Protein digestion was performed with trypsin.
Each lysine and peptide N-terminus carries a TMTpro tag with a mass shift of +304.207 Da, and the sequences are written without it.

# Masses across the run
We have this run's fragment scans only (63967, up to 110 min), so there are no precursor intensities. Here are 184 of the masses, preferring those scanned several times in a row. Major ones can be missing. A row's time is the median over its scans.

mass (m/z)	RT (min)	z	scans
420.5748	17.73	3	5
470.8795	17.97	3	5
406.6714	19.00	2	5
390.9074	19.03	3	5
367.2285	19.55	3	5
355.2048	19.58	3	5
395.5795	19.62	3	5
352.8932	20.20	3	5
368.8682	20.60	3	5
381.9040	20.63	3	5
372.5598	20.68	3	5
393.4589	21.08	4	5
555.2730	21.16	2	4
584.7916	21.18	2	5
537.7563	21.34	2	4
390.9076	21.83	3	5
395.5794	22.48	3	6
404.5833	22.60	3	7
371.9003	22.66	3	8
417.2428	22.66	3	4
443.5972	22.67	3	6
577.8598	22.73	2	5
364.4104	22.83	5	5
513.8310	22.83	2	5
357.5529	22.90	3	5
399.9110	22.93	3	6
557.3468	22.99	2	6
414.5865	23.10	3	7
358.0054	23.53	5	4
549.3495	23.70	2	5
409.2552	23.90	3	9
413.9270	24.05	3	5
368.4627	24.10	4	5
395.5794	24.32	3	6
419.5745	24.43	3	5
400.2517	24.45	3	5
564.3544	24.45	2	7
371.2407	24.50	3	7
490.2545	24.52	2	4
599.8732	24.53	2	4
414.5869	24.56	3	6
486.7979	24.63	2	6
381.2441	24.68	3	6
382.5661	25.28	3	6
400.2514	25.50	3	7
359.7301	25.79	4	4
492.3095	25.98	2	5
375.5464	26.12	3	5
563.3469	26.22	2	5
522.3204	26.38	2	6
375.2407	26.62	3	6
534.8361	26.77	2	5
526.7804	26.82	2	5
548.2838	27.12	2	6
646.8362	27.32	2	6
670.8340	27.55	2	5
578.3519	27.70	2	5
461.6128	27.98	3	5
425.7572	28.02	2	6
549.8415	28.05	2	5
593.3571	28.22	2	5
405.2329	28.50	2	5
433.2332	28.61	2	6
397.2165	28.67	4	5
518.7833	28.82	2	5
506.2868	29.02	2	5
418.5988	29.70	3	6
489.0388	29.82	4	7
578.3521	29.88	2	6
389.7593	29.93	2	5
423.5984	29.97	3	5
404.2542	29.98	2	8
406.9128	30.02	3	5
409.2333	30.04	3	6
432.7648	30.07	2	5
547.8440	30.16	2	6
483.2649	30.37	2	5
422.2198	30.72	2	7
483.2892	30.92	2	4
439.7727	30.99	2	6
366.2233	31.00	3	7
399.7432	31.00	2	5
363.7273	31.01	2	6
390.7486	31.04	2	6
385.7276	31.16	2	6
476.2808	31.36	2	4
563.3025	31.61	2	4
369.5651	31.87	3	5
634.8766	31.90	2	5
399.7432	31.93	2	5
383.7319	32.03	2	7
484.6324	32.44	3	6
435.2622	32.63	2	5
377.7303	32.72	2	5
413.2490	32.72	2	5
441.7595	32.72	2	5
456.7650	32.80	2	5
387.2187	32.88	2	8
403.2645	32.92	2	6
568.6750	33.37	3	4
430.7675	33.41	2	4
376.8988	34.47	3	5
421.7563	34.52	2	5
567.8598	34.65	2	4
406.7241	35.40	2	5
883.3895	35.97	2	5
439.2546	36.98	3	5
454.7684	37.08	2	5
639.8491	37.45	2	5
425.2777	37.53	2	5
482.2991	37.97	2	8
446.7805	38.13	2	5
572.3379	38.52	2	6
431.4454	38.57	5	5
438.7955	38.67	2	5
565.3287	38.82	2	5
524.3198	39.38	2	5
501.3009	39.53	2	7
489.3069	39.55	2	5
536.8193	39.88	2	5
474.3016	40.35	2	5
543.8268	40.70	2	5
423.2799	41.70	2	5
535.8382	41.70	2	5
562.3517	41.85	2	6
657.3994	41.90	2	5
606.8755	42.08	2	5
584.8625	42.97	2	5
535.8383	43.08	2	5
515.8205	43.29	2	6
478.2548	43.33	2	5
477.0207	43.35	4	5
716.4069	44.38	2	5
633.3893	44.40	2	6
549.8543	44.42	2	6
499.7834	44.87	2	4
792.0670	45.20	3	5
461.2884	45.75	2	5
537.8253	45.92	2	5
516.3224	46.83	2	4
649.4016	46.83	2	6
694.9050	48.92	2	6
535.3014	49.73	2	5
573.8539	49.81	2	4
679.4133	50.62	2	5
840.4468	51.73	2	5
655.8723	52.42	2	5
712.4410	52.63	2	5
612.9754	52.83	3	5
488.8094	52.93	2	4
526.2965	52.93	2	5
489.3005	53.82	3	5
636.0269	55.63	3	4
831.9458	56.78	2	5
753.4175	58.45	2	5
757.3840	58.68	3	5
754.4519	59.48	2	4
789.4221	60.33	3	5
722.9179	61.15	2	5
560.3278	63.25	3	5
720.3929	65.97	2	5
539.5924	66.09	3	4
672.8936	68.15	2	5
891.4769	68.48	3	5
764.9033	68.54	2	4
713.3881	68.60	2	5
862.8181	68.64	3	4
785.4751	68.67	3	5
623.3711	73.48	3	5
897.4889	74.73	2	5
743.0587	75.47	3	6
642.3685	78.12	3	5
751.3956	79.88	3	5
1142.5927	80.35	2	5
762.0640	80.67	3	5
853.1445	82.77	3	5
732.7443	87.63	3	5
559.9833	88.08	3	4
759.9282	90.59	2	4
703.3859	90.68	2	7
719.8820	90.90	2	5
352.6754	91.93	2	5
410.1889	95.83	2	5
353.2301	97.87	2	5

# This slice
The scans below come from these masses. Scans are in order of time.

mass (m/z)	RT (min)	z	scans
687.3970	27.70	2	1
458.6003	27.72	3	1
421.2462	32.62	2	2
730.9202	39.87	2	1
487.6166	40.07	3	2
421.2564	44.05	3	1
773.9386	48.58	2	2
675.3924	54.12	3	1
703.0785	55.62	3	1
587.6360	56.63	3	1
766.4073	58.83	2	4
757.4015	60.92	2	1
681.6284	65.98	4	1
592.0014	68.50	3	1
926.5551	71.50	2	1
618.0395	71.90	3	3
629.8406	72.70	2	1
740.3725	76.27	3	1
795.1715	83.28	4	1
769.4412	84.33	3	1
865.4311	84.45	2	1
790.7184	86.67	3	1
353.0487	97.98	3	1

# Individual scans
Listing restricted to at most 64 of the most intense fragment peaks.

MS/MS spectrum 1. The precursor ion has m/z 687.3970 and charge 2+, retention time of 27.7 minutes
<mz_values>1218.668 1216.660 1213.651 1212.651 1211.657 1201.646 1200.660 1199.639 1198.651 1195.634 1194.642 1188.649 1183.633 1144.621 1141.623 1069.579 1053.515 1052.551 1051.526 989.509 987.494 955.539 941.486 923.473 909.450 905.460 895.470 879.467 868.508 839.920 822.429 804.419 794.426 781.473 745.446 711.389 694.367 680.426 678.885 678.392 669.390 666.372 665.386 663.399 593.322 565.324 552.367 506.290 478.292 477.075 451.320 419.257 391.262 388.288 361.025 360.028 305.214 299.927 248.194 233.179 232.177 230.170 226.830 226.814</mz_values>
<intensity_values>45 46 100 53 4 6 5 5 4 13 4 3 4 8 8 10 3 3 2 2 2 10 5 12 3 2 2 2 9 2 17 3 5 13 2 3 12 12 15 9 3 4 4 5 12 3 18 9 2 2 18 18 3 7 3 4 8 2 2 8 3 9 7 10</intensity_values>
Ranking:
  NSSTQTK - confident
Ion assignments: [(451.320, "y1+"), (552.367, "y2+"), (680.426, "y3+"), (781.473, "y4+"), (868.508, "y5+"), (955.539, "y6+"), (419.257, "b1+"), (506.290, "b2+"), (593.322, "b3+"), (694.367, "b4+"), (822.429, "b5+"), (923.473, "b6+"), (663.399, "y3-NH3+"), (804.419, "b5-H2O+"), (905.460, "b6-H2O+"), (391.262, "a1+"), (478.292, "a2+"), (565.324, "a3+"), (666.372, "a4+"), (678.392, "p-H2O++"), (678.885, "p-NH3++"), (305.214, "whole tag")]

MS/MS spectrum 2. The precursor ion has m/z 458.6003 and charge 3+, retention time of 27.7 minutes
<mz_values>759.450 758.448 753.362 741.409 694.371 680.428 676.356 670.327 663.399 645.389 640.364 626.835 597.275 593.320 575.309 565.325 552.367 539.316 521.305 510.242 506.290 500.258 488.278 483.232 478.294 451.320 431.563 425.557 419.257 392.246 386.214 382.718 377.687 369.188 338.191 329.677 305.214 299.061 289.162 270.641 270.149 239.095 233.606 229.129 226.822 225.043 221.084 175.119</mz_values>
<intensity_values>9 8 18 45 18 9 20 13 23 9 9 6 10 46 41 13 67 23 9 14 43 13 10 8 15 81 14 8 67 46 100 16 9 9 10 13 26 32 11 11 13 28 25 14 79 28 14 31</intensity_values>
The same neutral mass as scan 1, at another charge and at about the same time. The peaks in common include that scan's b1+, b2+, b3+, b4+, y1+, y2+ and y3+.
Ranking:
  NSSTQTK - confident
Ion assignments: [(451.320, "y1+"), (552.367, "y2+"), (680.428, "y3+"), (419.257, "b1+"), (506.290, "b2+"), (593.320, "b3+"), (694.371, "b4+"), (663.399, "y3-NH3+"), (488.278, "b2-H2O+"), (575.309, "b3-H2O+"), (676.356, "b4-H2O+"), (478.294, "a2+"), (565.325, "a3+"), (305.214, "whole tag")]

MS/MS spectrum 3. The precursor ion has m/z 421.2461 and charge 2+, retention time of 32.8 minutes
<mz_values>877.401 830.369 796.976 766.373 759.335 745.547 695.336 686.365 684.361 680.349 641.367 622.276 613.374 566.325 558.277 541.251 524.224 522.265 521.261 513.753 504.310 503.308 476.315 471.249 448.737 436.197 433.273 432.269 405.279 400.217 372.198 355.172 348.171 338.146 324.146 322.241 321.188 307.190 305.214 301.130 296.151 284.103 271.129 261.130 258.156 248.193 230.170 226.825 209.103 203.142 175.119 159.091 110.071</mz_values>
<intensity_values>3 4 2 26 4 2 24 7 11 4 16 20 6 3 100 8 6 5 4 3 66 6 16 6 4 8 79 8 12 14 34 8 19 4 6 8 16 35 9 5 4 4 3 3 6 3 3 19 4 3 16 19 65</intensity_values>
Ranking: unknown
Seems to contain ions of: QAHWNM[+15.9949]R (3+), giving y1+ 175.119, y3+ 436.197, b2+ 504.310, y4+ 622.276, b3+ 641.367, y5+ 759.335, y6+ 830.369

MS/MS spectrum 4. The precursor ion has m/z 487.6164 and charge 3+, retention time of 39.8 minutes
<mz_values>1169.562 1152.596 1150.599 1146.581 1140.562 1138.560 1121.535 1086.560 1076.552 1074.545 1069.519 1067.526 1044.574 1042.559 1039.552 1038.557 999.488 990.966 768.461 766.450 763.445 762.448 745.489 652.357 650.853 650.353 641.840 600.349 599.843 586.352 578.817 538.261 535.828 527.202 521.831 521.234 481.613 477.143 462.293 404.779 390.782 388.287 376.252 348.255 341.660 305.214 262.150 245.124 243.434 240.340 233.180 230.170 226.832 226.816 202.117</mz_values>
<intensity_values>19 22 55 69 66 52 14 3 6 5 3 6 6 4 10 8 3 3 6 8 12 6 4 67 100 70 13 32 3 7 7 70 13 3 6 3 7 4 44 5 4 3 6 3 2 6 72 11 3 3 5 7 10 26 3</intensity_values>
Ranking:
  AKDFESR - fairly confident
Ion assignments: [(262.150, "y2+"), (538.261, "y4+"), (376.252, "b1+"), (404.779, "b2++"), (462.293, "b3++"), (535.828, "b4++"), (600.349, "b5++"), (245.124, "y2-NH3+"), (521.234, "y4-NH3+"), (348.255, "a1+"), (481.613, "p-H2O+++"), (305.214, "whole tag")]

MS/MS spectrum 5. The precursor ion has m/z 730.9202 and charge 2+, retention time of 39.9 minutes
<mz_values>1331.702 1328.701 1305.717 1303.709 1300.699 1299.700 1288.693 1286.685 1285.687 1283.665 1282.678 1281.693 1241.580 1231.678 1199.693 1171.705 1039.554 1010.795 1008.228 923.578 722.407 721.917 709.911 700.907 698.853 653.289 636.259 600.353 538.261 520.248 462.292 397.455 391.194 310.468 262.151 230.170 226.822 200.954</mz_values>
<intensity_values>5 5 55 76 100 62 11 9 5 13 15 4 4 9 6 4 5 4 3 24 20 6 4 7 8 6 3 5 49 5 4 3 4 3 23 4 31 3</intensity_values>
The same neutral mass as scan 4, at another charge and at about the same time. The peaks in common include scan 4's b5++, y2+ and y4+.
Ranking:
  AKDFESR - fairly confident
Ion assignments: [(262.151, "y2+"), (391.194, "y3+"), (538.261, "y4+"), (653.289, "y5+"), (923.578, "b3+"), (1199.693, "b5+"), (600.353, "b5++"), (520.248, "y4-H2O+"), (636.259, "y5-NH3+"), (1171.705, "a5+"), (721.917, "p-H2O++"), (722.407, "p-NH3++")]

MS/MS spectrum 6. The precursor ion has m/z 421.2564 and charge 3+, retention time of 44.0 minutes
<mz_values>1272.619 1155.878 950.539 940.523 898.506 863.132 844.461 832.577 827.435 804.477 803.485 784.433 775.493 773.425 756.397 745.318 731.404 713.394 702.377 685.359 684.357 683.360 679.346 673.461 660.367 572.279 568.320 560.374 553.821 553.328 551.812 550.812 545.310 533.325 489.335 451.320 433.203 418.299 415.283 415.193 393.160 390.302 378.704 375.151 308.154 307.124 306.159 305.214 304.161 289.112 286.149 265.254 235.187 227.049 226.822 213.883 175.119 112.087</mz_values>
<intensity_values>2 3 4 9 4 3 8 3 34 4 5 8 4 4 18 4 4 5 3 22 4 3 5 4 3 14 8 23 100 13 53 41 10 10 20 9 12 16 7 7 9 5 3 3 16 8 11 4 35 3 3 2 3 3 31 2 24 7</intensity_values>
Ranking:
  LAAIREER - confident
Ion assignments: [(175.119, "y1+"), (304.161, "y2+"), (433.203, "y3+"), (773.425, "y6+"), (844.461, "y7+"), (418.299, "b1+"), (489.335, "b2+"), (560.374, "b3+"), (673.461, "b4+"), (415.283, "b5++"), (286.149, "y2-H2O+"), (415.193, "y3-H2O+"), (572.279, "y4-NH3+"), (685.359, "y5-NH3+"), (756.397, "y6-NH3+"), (378.704, "y6-NH3++"), (827.435, "y7-NH3+"), (390.302, "a1+"), (112.087, "immonium R-NH3"), (305.214, "whole tag")]

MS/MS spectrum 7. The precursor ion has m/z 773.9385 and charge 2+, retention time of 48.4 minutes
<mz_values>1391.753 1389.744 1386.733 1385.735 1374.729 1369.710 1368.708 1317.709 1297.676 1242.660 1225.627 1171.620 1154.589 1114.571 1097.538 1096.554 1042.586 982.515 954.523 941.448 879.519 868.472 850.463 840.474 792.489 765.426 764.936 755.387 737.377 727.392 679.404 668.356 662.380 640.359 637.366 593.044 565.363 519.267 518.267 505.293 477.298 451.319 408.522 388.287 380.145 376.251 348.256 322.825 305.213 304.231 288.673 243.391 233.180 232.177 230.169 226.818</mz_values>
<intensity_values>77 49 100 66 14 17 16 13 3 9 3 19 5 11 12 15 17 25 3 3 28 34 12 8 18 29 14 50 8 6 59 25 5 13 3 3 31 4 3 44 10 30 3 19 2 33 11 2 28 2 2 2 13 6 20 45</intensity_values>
Ranking:
  AEYSINNK - confident
Ion assignments: [(451.319, "y1+"), (565.363, "y2+"), (679.404, "y3+"), (792.489, "y4+"), (879.519, "y5+"), (1042.586, "y6+"), (1171.620, "y7+"), (376.251, "b1+"), (505.293, "b2+"), (668.356, "b3+"), (755.387, "b4+"), (868.472, "b5+"), (982.515, "b6+"), (1096.554, "b7+"), (662.380, "y3-NH3+"), (1154.589, "y7-NH3+"), (737.377, "b4-H2O+"), (850.463, "b5-H2O+"), (348.256, "a1+"), (477.298, "a2+"), (640.359, "a3+"), (727.392, "a4+"), (840.474, "a5+"), (954.523, "a6+"), (764.936, "p-H2O++"), (765.426, "p-NH3++"), (380.145, "int(EYS)"), (305.213, "whole tag")]

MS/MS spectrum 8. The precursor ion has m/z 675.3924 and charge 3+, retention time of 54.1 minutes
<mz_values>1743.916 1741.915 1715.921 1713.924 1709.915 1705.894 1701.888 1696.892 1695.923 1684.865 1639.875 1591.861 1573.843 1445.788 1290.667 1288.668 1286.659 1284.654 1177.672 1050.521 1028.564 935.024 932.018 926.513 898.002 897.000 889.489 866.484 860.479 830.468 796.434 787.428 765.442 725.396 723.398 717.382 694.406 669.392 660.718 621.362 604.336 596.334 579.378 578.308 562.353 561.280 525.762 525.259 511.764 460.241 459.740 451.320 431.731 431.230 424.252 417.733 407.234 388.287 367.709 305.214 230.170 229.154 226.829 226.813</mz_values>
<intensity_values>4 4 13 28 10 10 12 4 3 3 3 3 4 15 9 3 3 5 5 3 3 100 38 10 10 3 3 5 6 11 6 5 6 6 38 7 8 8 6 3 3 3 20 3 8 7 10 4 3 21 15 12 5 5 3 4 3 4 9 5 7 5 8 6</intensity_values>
Ranking:
  SGERLPTLTADQK - confident
Ion assignments: [(451.320, "y1+"), (579.378, "y2+"), (694.406, "y3+"), (765.442, "y4+"), (866.484, "y5+"), (1177.672, "y8+"), (578.308, "b3+"), (367.709, "b4++"), (424.252, "b5++"), (1445.788, "b11+"), (723.398, "b11++"), (1573.843, "b12+"), (787.428, "b12++"), (562.353, "y2-NH3+"), (717.382, "b4-NH3+"), (830.468, "b5-NH3+"), (1028.564, "b7-NH3+"), (621.362, "b9-H2O++"), (669.392, "p-H2O+++"), (305.214, "whole tag")]

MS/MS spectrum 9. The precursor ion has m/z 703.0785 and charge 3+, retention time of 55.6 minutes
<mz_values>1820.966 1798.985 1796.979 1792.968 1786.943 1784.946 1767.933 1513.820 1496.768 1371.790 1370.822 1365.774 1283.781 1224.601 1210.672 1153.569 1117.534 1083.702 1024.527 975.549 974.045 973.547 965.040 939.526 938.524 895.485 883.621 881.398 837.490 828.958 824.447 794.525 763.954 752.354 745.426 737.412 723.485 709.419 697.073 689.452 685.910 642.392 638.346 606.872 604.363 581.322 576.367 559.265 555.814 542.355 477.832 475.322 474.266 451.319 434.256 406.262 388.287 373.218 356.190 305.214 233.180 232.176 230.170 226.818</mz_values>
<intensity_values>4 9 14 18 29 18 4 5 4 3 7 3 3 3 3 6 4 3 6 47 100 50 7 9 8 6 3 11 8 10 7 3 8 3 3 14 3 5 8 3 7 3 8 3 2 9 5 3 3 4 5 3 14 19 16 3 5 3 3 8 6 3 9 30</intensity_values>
Ranking:
  EFGVSAEEAKK - confident
Ion assignments: [(451.319, "y1+"), (883.621, "y2+"), (477.832, "y3++"), (1083.702, "y4+"), (542.355, "y4++"), (606.872, "y5++"), (1283.781, "y6+"), (642.392, "y6++"), (1370.822, "y7+"), (685.910, "y7++"), (763.954, "y9++"), (837.490, "y10++"), (434.256, "b1+"), (581.322, "b2+"), (638.346, "b3+"), (737.412, "b4+"), (824.447, "b5+"), (895.485, "b6+"), (1024.527, "b7+"), (1153.569, "b8+"), (1224.601, "b9+"), (828.958, "b10++"), (406.262, "a1+"), (709.419, "a4+"), (697.073, "p-H2O+++"), (305.214, "whole tag")]
Apparently also in the isolation window: GITINTSHVEYDTPTR (3+), giving y3+ 373.218, y4+ 474.266, b2+ 475.322, b3+ 576.367, b4+ 689.452, y6+ 752.354, y7+ 881.398

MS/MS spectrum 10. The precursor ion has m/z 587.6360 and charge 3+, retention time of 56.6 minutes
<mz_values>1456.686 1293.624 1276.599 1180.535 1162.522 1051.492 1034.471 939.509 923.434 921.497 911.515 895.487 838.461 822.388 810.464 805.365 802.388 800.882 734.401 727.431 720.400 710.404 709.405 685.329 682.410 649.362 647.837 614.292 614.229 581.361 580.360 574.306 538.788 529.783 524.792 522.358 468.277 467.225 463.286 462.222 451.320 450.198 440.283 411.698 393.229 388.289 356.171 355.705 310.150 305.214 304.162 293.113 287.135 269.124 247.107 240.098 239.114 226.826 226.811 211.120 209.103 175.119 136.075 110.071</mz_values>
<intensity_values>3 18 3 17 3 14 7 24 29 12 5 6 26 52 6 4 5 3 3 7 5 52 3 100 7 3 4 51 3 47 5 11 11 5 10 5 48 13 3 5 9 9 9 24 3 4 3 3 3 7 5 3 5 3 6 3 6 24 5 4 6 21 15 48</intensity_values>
Ranking:
  YLEQTHAFYER - confident
Ion assignments: [(175.119, "y1+"), (304.162, "y2+"), (467.225, "y3+"), (614.292, "y4+"), (685.329, "y5+"), (822.388, "y6+"), (411.698, "y6++"), (923.434, "y7+"), (462.222, "y7++"), (1051.492, "y8+"), (1180.535, "y9+"), (1293.624, "y10+"), (468.277, "b1+"), (581.361, "b2+"), (710.404, "b3+"), (838.461, "b4+"), (939.509, "b5+"), (538.788, "b6++"), (574.306, "b7++"), (647.837, "b8++"), (287.135, "y2-NH3+"), (450.198, "y3-NH3+"), (805.365, "y6-NH3+"), (1034.471, "y8-NH3+"), (1162.522, "y9-H2O+"), (1276.599, "y10-NH3+"), (921.497, "b5-H2O+"), (529.783, "b6-H2O++"), (440.283, "a1+"), (682.410, "a3+"), (810.464, "a4+"), (911.515, "a5+"), (209.103, "int(HA)"), (211.120, "int(TH-CO)"), (239.114, "int(TH)"), (293.113, "int(YE)"), (310.150, "int(THA)"), (356.171, "int(HAF)"), (110.071, "immonium H"), (136.075, "immonium Y"), (305.214, "whole tag")]

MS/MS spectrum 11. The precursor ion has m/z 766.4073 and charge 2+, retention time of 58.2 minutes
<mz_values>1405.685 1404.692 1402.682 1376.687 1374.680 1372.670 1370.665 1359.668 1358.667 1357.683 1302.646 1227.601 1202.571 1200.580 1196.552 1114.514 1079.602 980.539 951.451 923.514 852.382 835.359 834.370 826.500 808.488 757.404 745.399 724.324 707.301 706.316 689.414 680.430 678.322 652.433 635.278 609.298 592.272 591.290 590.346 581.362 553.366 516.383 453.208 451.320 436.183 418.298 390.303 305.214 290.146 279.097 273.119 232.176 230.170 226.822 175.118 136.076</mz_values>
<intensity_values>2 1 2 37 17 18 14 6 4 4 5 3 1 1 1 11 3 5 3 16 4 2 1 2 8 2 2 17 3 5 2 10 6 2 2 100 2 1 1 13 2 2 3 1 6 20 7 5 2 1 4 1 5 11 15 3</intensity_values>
Ranking:
  LYVQDGVYDR - confident
Ion assignments: [(175.118, "y1+"), (290.146, "y2+"), (453.208, "y3+"), (609.298, "y5+"), (724.324, "y6+"), (852.382, "y7+"), (951.451, "y8+"), (1114.514, "y9+"), (418.298, "b1+"), (581.362, "b2+"), (680.430, "b3+"), (808.488, "b4+"), (923.514, "b5+"), (980.539, "b6+"), (1079.602, "b7+"), (1357.683, "b9+"), (273.119, "y2-NH3+"), (436.183, "y3-NH3+"), (591.290, "y5-H2O+"), (592.272, "y5-NH3+"), (706.316, "y6-H2O+"), (707.301, "y6-NH3+"), (834.370, "y7-H2O+"), (835.359, "y7-NH3+"), (390.303, "a1+"), (553.366, "a2+"), (652.433, "a3+"), (757.404, "p-H2O++"), (279.097, "int(YD)"), (136.076, "immonium Y"), (305.214, "whole tag")]

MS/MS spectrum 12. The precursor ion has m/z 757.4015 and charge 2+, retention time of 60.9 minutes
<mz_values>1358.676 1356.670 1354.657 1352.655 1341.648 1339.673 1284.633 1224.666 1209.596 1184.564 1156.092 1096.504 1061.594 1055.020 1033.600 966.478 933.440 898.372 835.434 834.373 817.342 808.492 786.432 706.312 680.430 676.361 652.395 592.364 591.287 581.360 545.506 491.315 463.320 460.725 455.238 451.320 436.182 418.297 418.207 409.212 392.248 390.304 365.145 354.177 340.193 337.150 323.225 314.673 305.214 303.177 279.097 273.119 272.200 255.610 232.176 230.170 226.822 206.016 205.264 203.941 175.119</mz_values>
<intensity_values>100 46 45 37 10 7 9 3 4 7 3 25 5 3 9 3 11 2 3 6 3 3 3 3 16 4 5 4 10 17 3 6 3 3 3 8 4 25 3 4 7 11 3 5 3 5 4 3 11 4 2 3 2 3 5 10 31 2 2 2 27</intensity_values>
Ranking:
  LYVQD[-18.0106]GVYDR - tentative
Ion assignments: [(175.119, "y1+"), (706.312, "y6+"), (834.373, "y7+"), (933.440, "y8+"), (1096.504, "y9+"), (418.297, "b1+"), (581.360, "b2+"), (680.430, "b3+"), (808.492, "b4+"), (1061.594, "b7+"), (1224.666, "b8+"), (1339.673, "b9+"), (273.119, "y2-NH3+"), (436.182, "y3-NH3+"), (591.287, "y5-H2O+"), (817.342, "y7-NH3+"), (390.304, "a1+"), (1033.600, "a7+"), (305.214, "whole tag")]

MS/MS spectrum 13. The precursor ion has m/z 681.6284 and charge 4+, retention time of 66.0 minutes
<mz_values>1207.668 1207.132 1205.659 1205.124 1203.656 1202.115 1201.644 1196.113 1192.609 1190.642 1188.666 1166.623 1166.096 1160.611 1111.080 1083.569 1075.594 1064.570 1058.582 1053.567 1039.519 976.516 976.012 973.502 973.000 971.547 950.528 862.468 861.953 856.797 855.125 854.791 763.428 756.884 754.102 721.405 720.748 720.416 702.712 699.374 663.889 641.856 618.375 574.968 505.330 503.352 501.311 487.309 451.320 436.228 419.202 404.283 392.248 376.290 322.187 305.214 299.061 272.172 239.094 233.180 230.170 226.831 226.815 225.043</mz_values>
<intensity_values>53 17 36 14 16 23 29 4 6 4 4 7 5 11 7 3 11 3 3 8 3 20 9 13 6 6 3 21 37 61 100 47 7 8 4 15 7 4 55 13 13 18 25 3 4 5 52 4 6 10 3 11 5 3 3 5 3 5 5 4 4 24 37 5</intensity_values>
Ranking:
  VVDGLGRPLDDKGEVENFR - confident
Ion assignments: [(322.187, "y2+"), (436.228, "y3+"), (641.856, "y8++"), (699.374, "y9++"), (756.884, "y10++"), (861.953, "y12++"), (574.968, "y12+++"), (1053.567, "y16++"), (702.712, "y16+++"), (1111.080, "y17++"), (1160.611, "y18++"), (404.283, "b1+"), (503.352, "b2+"), (618.375, "b3+"), (501.311, "b7++"), (663.889, "b10++"), (721.405, "b11++"), (720.416, "b15+++"), (763.428, "b16+++"), (419.202, "y3-NH3+"), (376.290, "a1+"), (305.214, "whole tag"), (720.748, "b15+++ iso1")]

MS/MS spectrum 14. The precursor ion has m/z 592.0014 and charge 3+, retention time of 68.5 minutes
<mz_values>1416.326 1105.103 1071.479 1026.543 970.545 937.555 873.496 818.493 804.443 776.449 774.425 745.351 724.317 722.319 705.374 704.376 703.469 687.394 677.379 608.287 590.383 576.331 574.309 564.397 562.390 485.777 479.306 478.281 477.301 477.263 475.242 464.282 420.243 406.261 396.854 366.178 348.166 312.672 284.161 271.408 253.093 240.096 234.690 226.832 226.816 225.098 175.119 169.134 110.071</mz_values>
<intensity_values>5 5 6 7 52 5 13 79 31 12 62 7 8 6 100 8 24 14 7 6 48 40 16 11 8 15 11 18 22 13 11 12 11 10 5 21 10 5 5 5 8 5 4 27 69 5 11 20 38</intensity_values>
Ranking:
  DGVEVPVSLVYHR - confident
Ion assignments: [(175.119, "y1+"), (475.242, "y3+"), (574.309, "y4+"), (687.394, "y5+"), (774.425, "y6+"), (873.496, "y7+"), (970.545, "y8+"), (485.777, "y8++"), (420.243, "b1+"), (477.263, "b2+"), (576.331, "b3+"), (705.374, "b4+"), (804.443, "b5+"), (677.379, "a4+"), (776.449, "a5+"), (284.161, "int(PVS)"), (110.071, "immonium H")]

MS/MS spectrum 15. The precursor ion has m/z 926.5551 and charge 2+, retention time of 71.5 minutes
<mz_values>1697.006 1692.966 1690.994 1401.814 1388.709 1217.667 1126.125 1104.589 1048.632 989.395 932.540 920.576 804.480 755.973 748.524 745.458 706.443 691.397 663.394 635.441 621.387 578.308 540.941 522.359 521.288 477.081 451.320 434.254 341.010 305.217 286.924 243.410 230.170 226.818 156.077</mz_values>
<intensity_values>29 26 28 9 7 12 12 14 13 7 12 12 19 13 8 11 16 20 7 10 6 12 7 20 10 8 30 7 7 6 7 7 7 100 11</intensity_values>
Ranking:
  ESGIIQGDLIAK - confident
Ion assignments: [(451.320, "y1+"), (522.359, "y2+"), (635.441, "y3+"), (748.524, "y4+"), (920.576, "y6+"), (1048.632, "y7+"), (434.254, "b1+"), (521.288, "b2+"), (578.308, "b3+"), (691.397, "b4+"), (804.480, "b5+"), (932.540, "b6+"), (1104.589, "b8+"), (1217.667, "b9+"), (1401.814, "b11+"), (305.217, "whole tag")]

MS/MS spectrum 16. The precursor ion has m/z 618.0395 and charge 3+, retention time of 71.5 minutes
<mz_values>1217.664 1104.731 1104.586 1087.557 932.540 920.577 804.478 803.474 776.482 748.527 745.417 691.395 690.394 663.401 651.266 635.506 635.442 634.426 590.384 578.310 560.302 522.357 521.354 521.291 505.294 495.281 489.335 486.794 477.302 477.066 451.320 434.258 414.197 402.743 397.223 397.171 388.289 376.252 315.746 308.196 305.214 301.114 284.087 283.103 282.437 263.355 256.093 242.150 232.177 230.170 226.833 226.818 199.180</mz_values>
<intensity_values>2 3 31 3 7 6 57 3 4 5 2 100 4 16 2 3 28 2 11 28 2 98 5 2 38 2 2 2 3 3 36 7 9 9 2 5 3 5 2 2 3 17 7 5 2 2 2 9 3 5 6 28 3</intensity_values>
The same neutral mass as scan 15, in a different charge state and at about the same time. The peaks in common include that scan's b6+, b8+, b9+, y1+, y2+, y3+, y4+ and y6+.
Ranking:
  ESGIIQGDLIAK - confident
Ion assignments: [(451.320, "y1+"), (522.357, "y2+"), (635.442, "y3+"), (748.527, "y4+"), (920.577, "y6+"), (434.258, "b1+"), (521.291, "b2+"), (578.310, "b3+"), (691.395, "b4+"), (804.478, "b5+"), (932.540, "b6+"), (1104.586, "b8+"), (1217.664, "b9+"), (560.302, "b3-H2O+"), (1087.557, "b8-NH3+"), (663.401, "a4+"), (776.482, "a5+"), (242.150, "int(IQ)"), (301.114, "int(QGD)"), (414.197, "int(IQGD)"), (305.214, "whole tag")]

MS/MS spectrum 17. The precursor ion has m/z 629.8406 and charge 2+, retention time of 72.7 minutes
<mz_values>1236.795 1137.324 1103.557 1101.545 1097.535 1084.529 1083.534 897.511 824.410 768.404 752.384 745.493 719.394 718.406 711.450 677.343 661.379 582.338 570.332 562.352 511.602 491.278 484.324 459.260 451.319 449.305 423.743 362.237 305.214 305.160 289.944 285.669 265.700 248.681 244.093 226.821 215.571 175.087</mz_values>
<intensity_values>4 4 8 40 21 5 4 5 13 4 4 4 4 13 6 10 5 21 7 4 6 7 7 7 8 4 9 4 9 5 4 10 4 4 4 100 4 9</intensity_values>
Ranking:
  GEADFLFR - leaning
Ion assignments: [(582.338, "y4+"), (768.404, "y6+"), (362.237, "b1+"), (491.278, "b2+"), (677.343, "b4+"), (824.410, "b5+"), (305.160, "y2-NH3+"), (305.214, "whole tag")]

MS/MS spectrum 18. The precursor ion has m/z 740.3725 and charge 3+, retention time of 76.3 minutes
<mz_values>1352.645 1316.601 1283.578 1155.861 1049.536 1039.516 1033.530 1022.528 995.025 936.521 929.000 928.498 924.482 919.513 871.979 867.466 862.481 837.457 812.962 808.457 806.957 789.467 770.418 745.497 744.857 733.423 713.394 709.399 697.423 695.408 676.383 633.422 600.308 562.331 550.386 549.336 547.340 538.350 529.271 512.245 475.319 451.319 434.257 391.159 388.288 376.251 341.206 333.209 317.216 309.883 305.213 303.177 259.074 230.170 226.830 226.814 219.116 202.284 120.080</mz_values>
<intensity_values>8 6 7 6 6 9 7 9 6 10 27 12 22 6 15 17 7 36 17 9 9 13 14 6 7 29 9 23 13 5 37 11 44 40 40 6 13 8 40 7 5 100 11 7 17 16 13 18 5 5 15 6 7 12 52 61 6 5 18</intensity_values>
Ranking:
  AWFQVEDDGPGIAPEQR - confident
Ion assignments: [(303.177, "y2+"), (529.271, "y4+"), (600.308, "y5+"), (713.394, "y6+"), (770.418, "y7+"), (867.466, "y8+"), (924.482, "y9+"), (1039.516, "y10+"), (1283.578, "y12+"), (376.251, "b1+"), (562.331, "b2+"), (709.399, "b3+"), (837.457, "b4+"), (936.521, "b5+"), (1352.645, "b9+"), (512.245, "y4-NH3+"), (120.080, "immonium F"), (305.213, "whole tag")]

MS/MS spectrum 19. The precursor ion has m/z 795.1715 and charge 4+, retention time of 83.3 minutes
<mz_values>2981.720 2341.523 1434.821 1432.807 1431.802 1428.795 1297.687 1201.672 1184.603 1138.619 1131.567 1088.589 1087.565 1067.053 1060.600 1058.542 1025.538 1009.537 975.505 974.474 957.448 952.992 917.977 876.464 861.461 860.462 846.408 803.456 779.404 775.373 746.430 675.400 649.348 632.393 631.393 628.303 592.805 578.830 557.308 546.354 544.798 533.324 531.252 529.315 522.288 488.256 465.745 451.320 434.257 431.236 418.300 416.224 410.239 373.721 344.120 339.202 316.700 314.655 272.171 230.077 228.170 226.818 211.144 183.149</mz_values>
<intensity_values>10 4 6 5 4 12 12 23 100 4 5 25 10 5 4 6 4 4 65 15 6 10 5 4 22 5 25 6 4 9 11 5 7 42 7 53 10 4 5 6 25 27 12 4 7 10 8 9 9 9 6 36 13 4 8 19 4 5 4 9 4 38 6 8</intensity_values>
Ranking:
  IQEQLEDIATSSNFFEEEKRR - fairly confident
Ion assignments: [(952.992, "y13++"), (1009.537, "y14++"), (1067.053, "y15++"), (1131.567, "y16++"), (418.300, "b1+"), (546.354, "b2+"), (675.400, "b3+"), (803.456, "b4+"), (1058.542, "y15-NH3++")]

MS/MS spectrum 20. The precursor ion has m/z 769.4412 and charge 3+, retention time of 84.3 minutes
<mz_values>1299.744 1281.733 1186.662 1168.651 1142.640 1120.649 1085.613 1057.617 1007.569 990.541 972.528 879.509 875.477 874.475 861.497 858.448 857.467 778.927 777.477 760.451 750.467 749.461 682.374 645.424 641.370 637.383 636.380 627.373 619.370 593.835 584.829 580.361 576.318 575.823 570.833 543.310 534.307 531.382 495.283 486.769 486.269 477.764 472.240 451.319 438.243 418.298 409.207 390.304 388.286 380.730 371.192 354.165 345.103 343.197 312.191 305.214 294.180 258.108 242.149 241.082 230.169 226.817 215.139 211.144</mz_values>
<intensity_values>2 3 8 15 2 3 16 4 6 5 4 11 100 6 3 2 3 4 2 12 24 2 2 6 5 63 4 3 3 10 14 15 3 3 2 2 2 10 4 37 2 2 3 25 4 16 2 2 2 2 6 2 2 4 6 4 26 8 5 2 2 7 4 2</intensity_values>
Ranking:
  ILNDDPLTLQEIGEK - confident
Ion assignments: [(451.319, "y1+"), (580.361, "y2+"), (637.383, "y3+"), (750.467, "y4+"), (879.509, "y5+"), (1007.569, "y6+"), (1120.649, "y7+"), (418.298, "b1+"), (531.382, "b2+"), (645.424, "b3+"), (760.451, "b4+"), (875.477, "b5+"), (972.528, "b6+"), (1085.613, "b7+"), (1186.662, "b8+"), (1299.744, "b9+"), (619.370, "y3-H2O+"), (861.497, "y5-H2O+"), (990.541, "y6-NH3+"), (495.283, "y6-H2O++"), (857.467, "b5-H2O+"), (858.448, "b5-NH3+"), (1168.651, "b8-H2O+"), (1281.733, "b9-H2O+"), (390.304, "a1+"), (1057.617, "a7+"), (211.144, "int(PL)"), (215.139, "int(LT)"), (242.149, "int(LQ)"), (258.108, "int(QE)"), (294.180, "int(PLT-H2O)"), (312.191, "int(PLT)"), (343.197, "int(TLQ)"), (345.103, "int(NDD)"), (371.192, "int(LQE)"), (472.240, "int(TLQE)"), (682.374, "int(PLTLQE)"), (305.214, "whole tag")]

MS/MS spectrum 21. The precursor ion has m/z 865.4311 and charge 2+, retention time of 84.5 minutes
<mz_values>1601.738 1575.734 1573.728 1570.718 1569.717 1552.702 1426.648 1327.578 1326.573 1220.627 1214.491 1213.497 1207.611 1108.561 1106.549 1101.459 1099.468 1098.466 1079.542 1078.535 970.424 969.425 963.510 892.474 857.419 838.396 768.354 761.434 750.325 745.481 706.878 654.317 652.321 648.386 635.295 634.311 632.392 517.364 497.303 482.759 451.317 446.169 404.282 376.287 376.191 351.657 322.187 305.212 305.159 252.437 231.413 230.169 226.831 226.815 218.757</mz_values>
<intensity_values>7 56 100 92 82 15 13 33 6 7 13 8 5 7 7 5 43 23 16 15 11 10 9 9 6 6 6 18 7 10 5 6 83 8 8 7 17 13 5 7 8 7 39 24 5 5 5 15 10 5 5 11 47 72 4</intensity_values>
Ranking:
  VLDEMADQMAFR - confident
Ion assignments: [(322.187, "y2+"), (652.321, "y5+"), (969.425, "y8+"), (1098.466, "y9+"), (1213.497, "y10+"), (1326.573, "y11+"), (404.282, "b1+"), (517.364, "b2+"), (632.392, "b3+"), (761.434, "b4+"), (892.474, "b5+"), (963.510, "b6+"), (1078.535, "b7+"), (305.159, "y2-NH3+"), (635.295, "y5-NH3+"), (750.325, "y6-NH3+"), (376.287, "a1+"), (446.169, "int(MADQ)"), (305.212, "whole tag"), (970.424, "y8+ iso1"), (1079.542, "b7+ iso1")]

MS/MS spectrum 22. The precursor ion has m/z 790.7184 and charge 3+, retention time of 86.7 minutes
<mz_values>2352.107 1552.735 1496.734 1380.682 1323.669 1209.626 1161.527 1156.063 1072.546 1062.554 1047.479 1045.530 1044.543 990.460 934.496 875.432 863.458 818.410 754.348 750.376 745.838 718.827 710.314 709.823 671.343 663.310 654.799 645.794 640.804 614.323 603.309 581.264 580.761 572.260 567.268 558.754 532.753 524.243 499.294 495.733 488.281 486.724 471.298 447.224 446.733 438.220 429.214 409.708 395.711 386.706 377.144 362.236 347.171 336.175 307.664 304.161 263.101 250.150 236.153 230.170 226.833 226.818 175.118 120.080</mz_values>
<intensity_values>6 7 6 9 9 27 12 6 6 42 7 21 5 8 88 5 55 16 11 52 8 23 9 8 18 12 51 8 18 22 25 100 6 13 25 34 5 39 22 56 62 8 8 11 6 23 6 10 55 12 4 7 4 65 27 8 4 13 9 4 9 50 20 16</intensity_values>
Ranking:
  GHDGFGDGNFQALFDAIER - confident
Ion assignments: [(175.118, "y1+"), (304.161, "y2+"), (488.281, "y4+"), (603.309, "y5+"), (750.376, "y6+"), (863.458, "y7+"), (934.496, "y8+"), (1062.554, "y9+"), (1209.626, "y10+"), (1323.669, "y11+"), (1380.682, "y12+"), (1552.735, "y14+"), (362.236, "b1+"), (499.294, "b2+"), (250.150, "b2++"), (614.323, "b3+"), (307.664, "b3++"), (671.343, "b4+"), (336.175, "b4++"), (818.410, "b5+"), (409.708, "b5++"), (875.432, "b6+"), (438.220, "b6++"), (990.460, "b7+"), (495.733, "b7++"), (1047.479, "b8+"), (524.243, "b8++"), (1161.527, "b9+"), (581.264, "b9++"), (654.799, "b10++"), (718.827, "b11++"), (754.348, "b12++"), (1044.543, "y9-H2O+"), (1045.530, "y9-NH3+"), (429.214, "b6-H2O++"), (486.724, "b7-H2O++"), (572.260, "b9-H2O++"), (645.794, "b10-H2O++"), (709.823, "b11-H2O++"), (710.314, "b11-NH3++"), (745.838, "b12-NH3++"), (471.298, "a2+"), (263.101, "int(FD)"), (347.171, "int(FQA)"), (377.144, "int(DGFG)"), (447.224, "int(ALFD)"), (120.080, "immonium F")]

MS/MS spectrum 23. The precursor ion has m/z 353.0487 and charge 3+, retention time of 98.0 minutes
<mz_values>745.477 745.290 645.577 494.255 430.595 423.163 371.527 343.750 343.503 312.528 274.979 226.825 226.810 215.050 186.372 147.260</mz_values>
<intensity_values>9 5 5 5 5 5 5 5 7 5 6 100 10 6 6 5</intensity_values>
Ranking: unidentified

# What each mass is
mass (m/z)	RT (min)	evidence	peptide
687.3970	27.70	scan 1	NSSTQTK
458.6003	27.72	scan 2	NSSTQTK
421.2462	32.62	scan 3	unlabelled
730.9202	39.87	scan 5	AKDFESR
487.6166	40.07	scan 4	AKDFESR
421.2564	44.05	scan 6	LAAIREER
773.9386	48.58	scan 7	AEYSINNK
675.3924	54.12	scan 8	SGERLPTLTADQK
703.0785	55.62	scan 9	EFGVSAEEAKK
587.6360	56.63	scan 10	YLEQTHAFYER
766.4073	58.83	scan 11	LYVQDGVYDR
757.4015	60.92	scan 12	LYVQD[-18.0106]GVYDR (only a guess)
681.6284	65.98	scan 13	VVDGLGRPLDDKGEVENFR
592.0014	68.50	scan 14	DGVEVPVSLVYHR
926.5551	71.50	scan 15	ESGIIQGDLIAK
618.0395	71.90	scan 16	ESGIIQGDLIAK
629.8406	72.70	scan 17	GEADFLFR (uncertain)
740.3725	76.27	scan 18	AWFQVEDDGPGIAPEQR
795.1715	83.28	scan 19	IQEQLEDIATSSNFFEEEKRR
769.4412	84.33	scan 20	ILNDDPLTLQEIGEK
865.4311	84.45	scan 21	VLDEMADQMAFR
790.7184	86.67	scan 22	GHDGFGDGNFQALFDAIER
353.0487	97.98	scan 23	unlabelled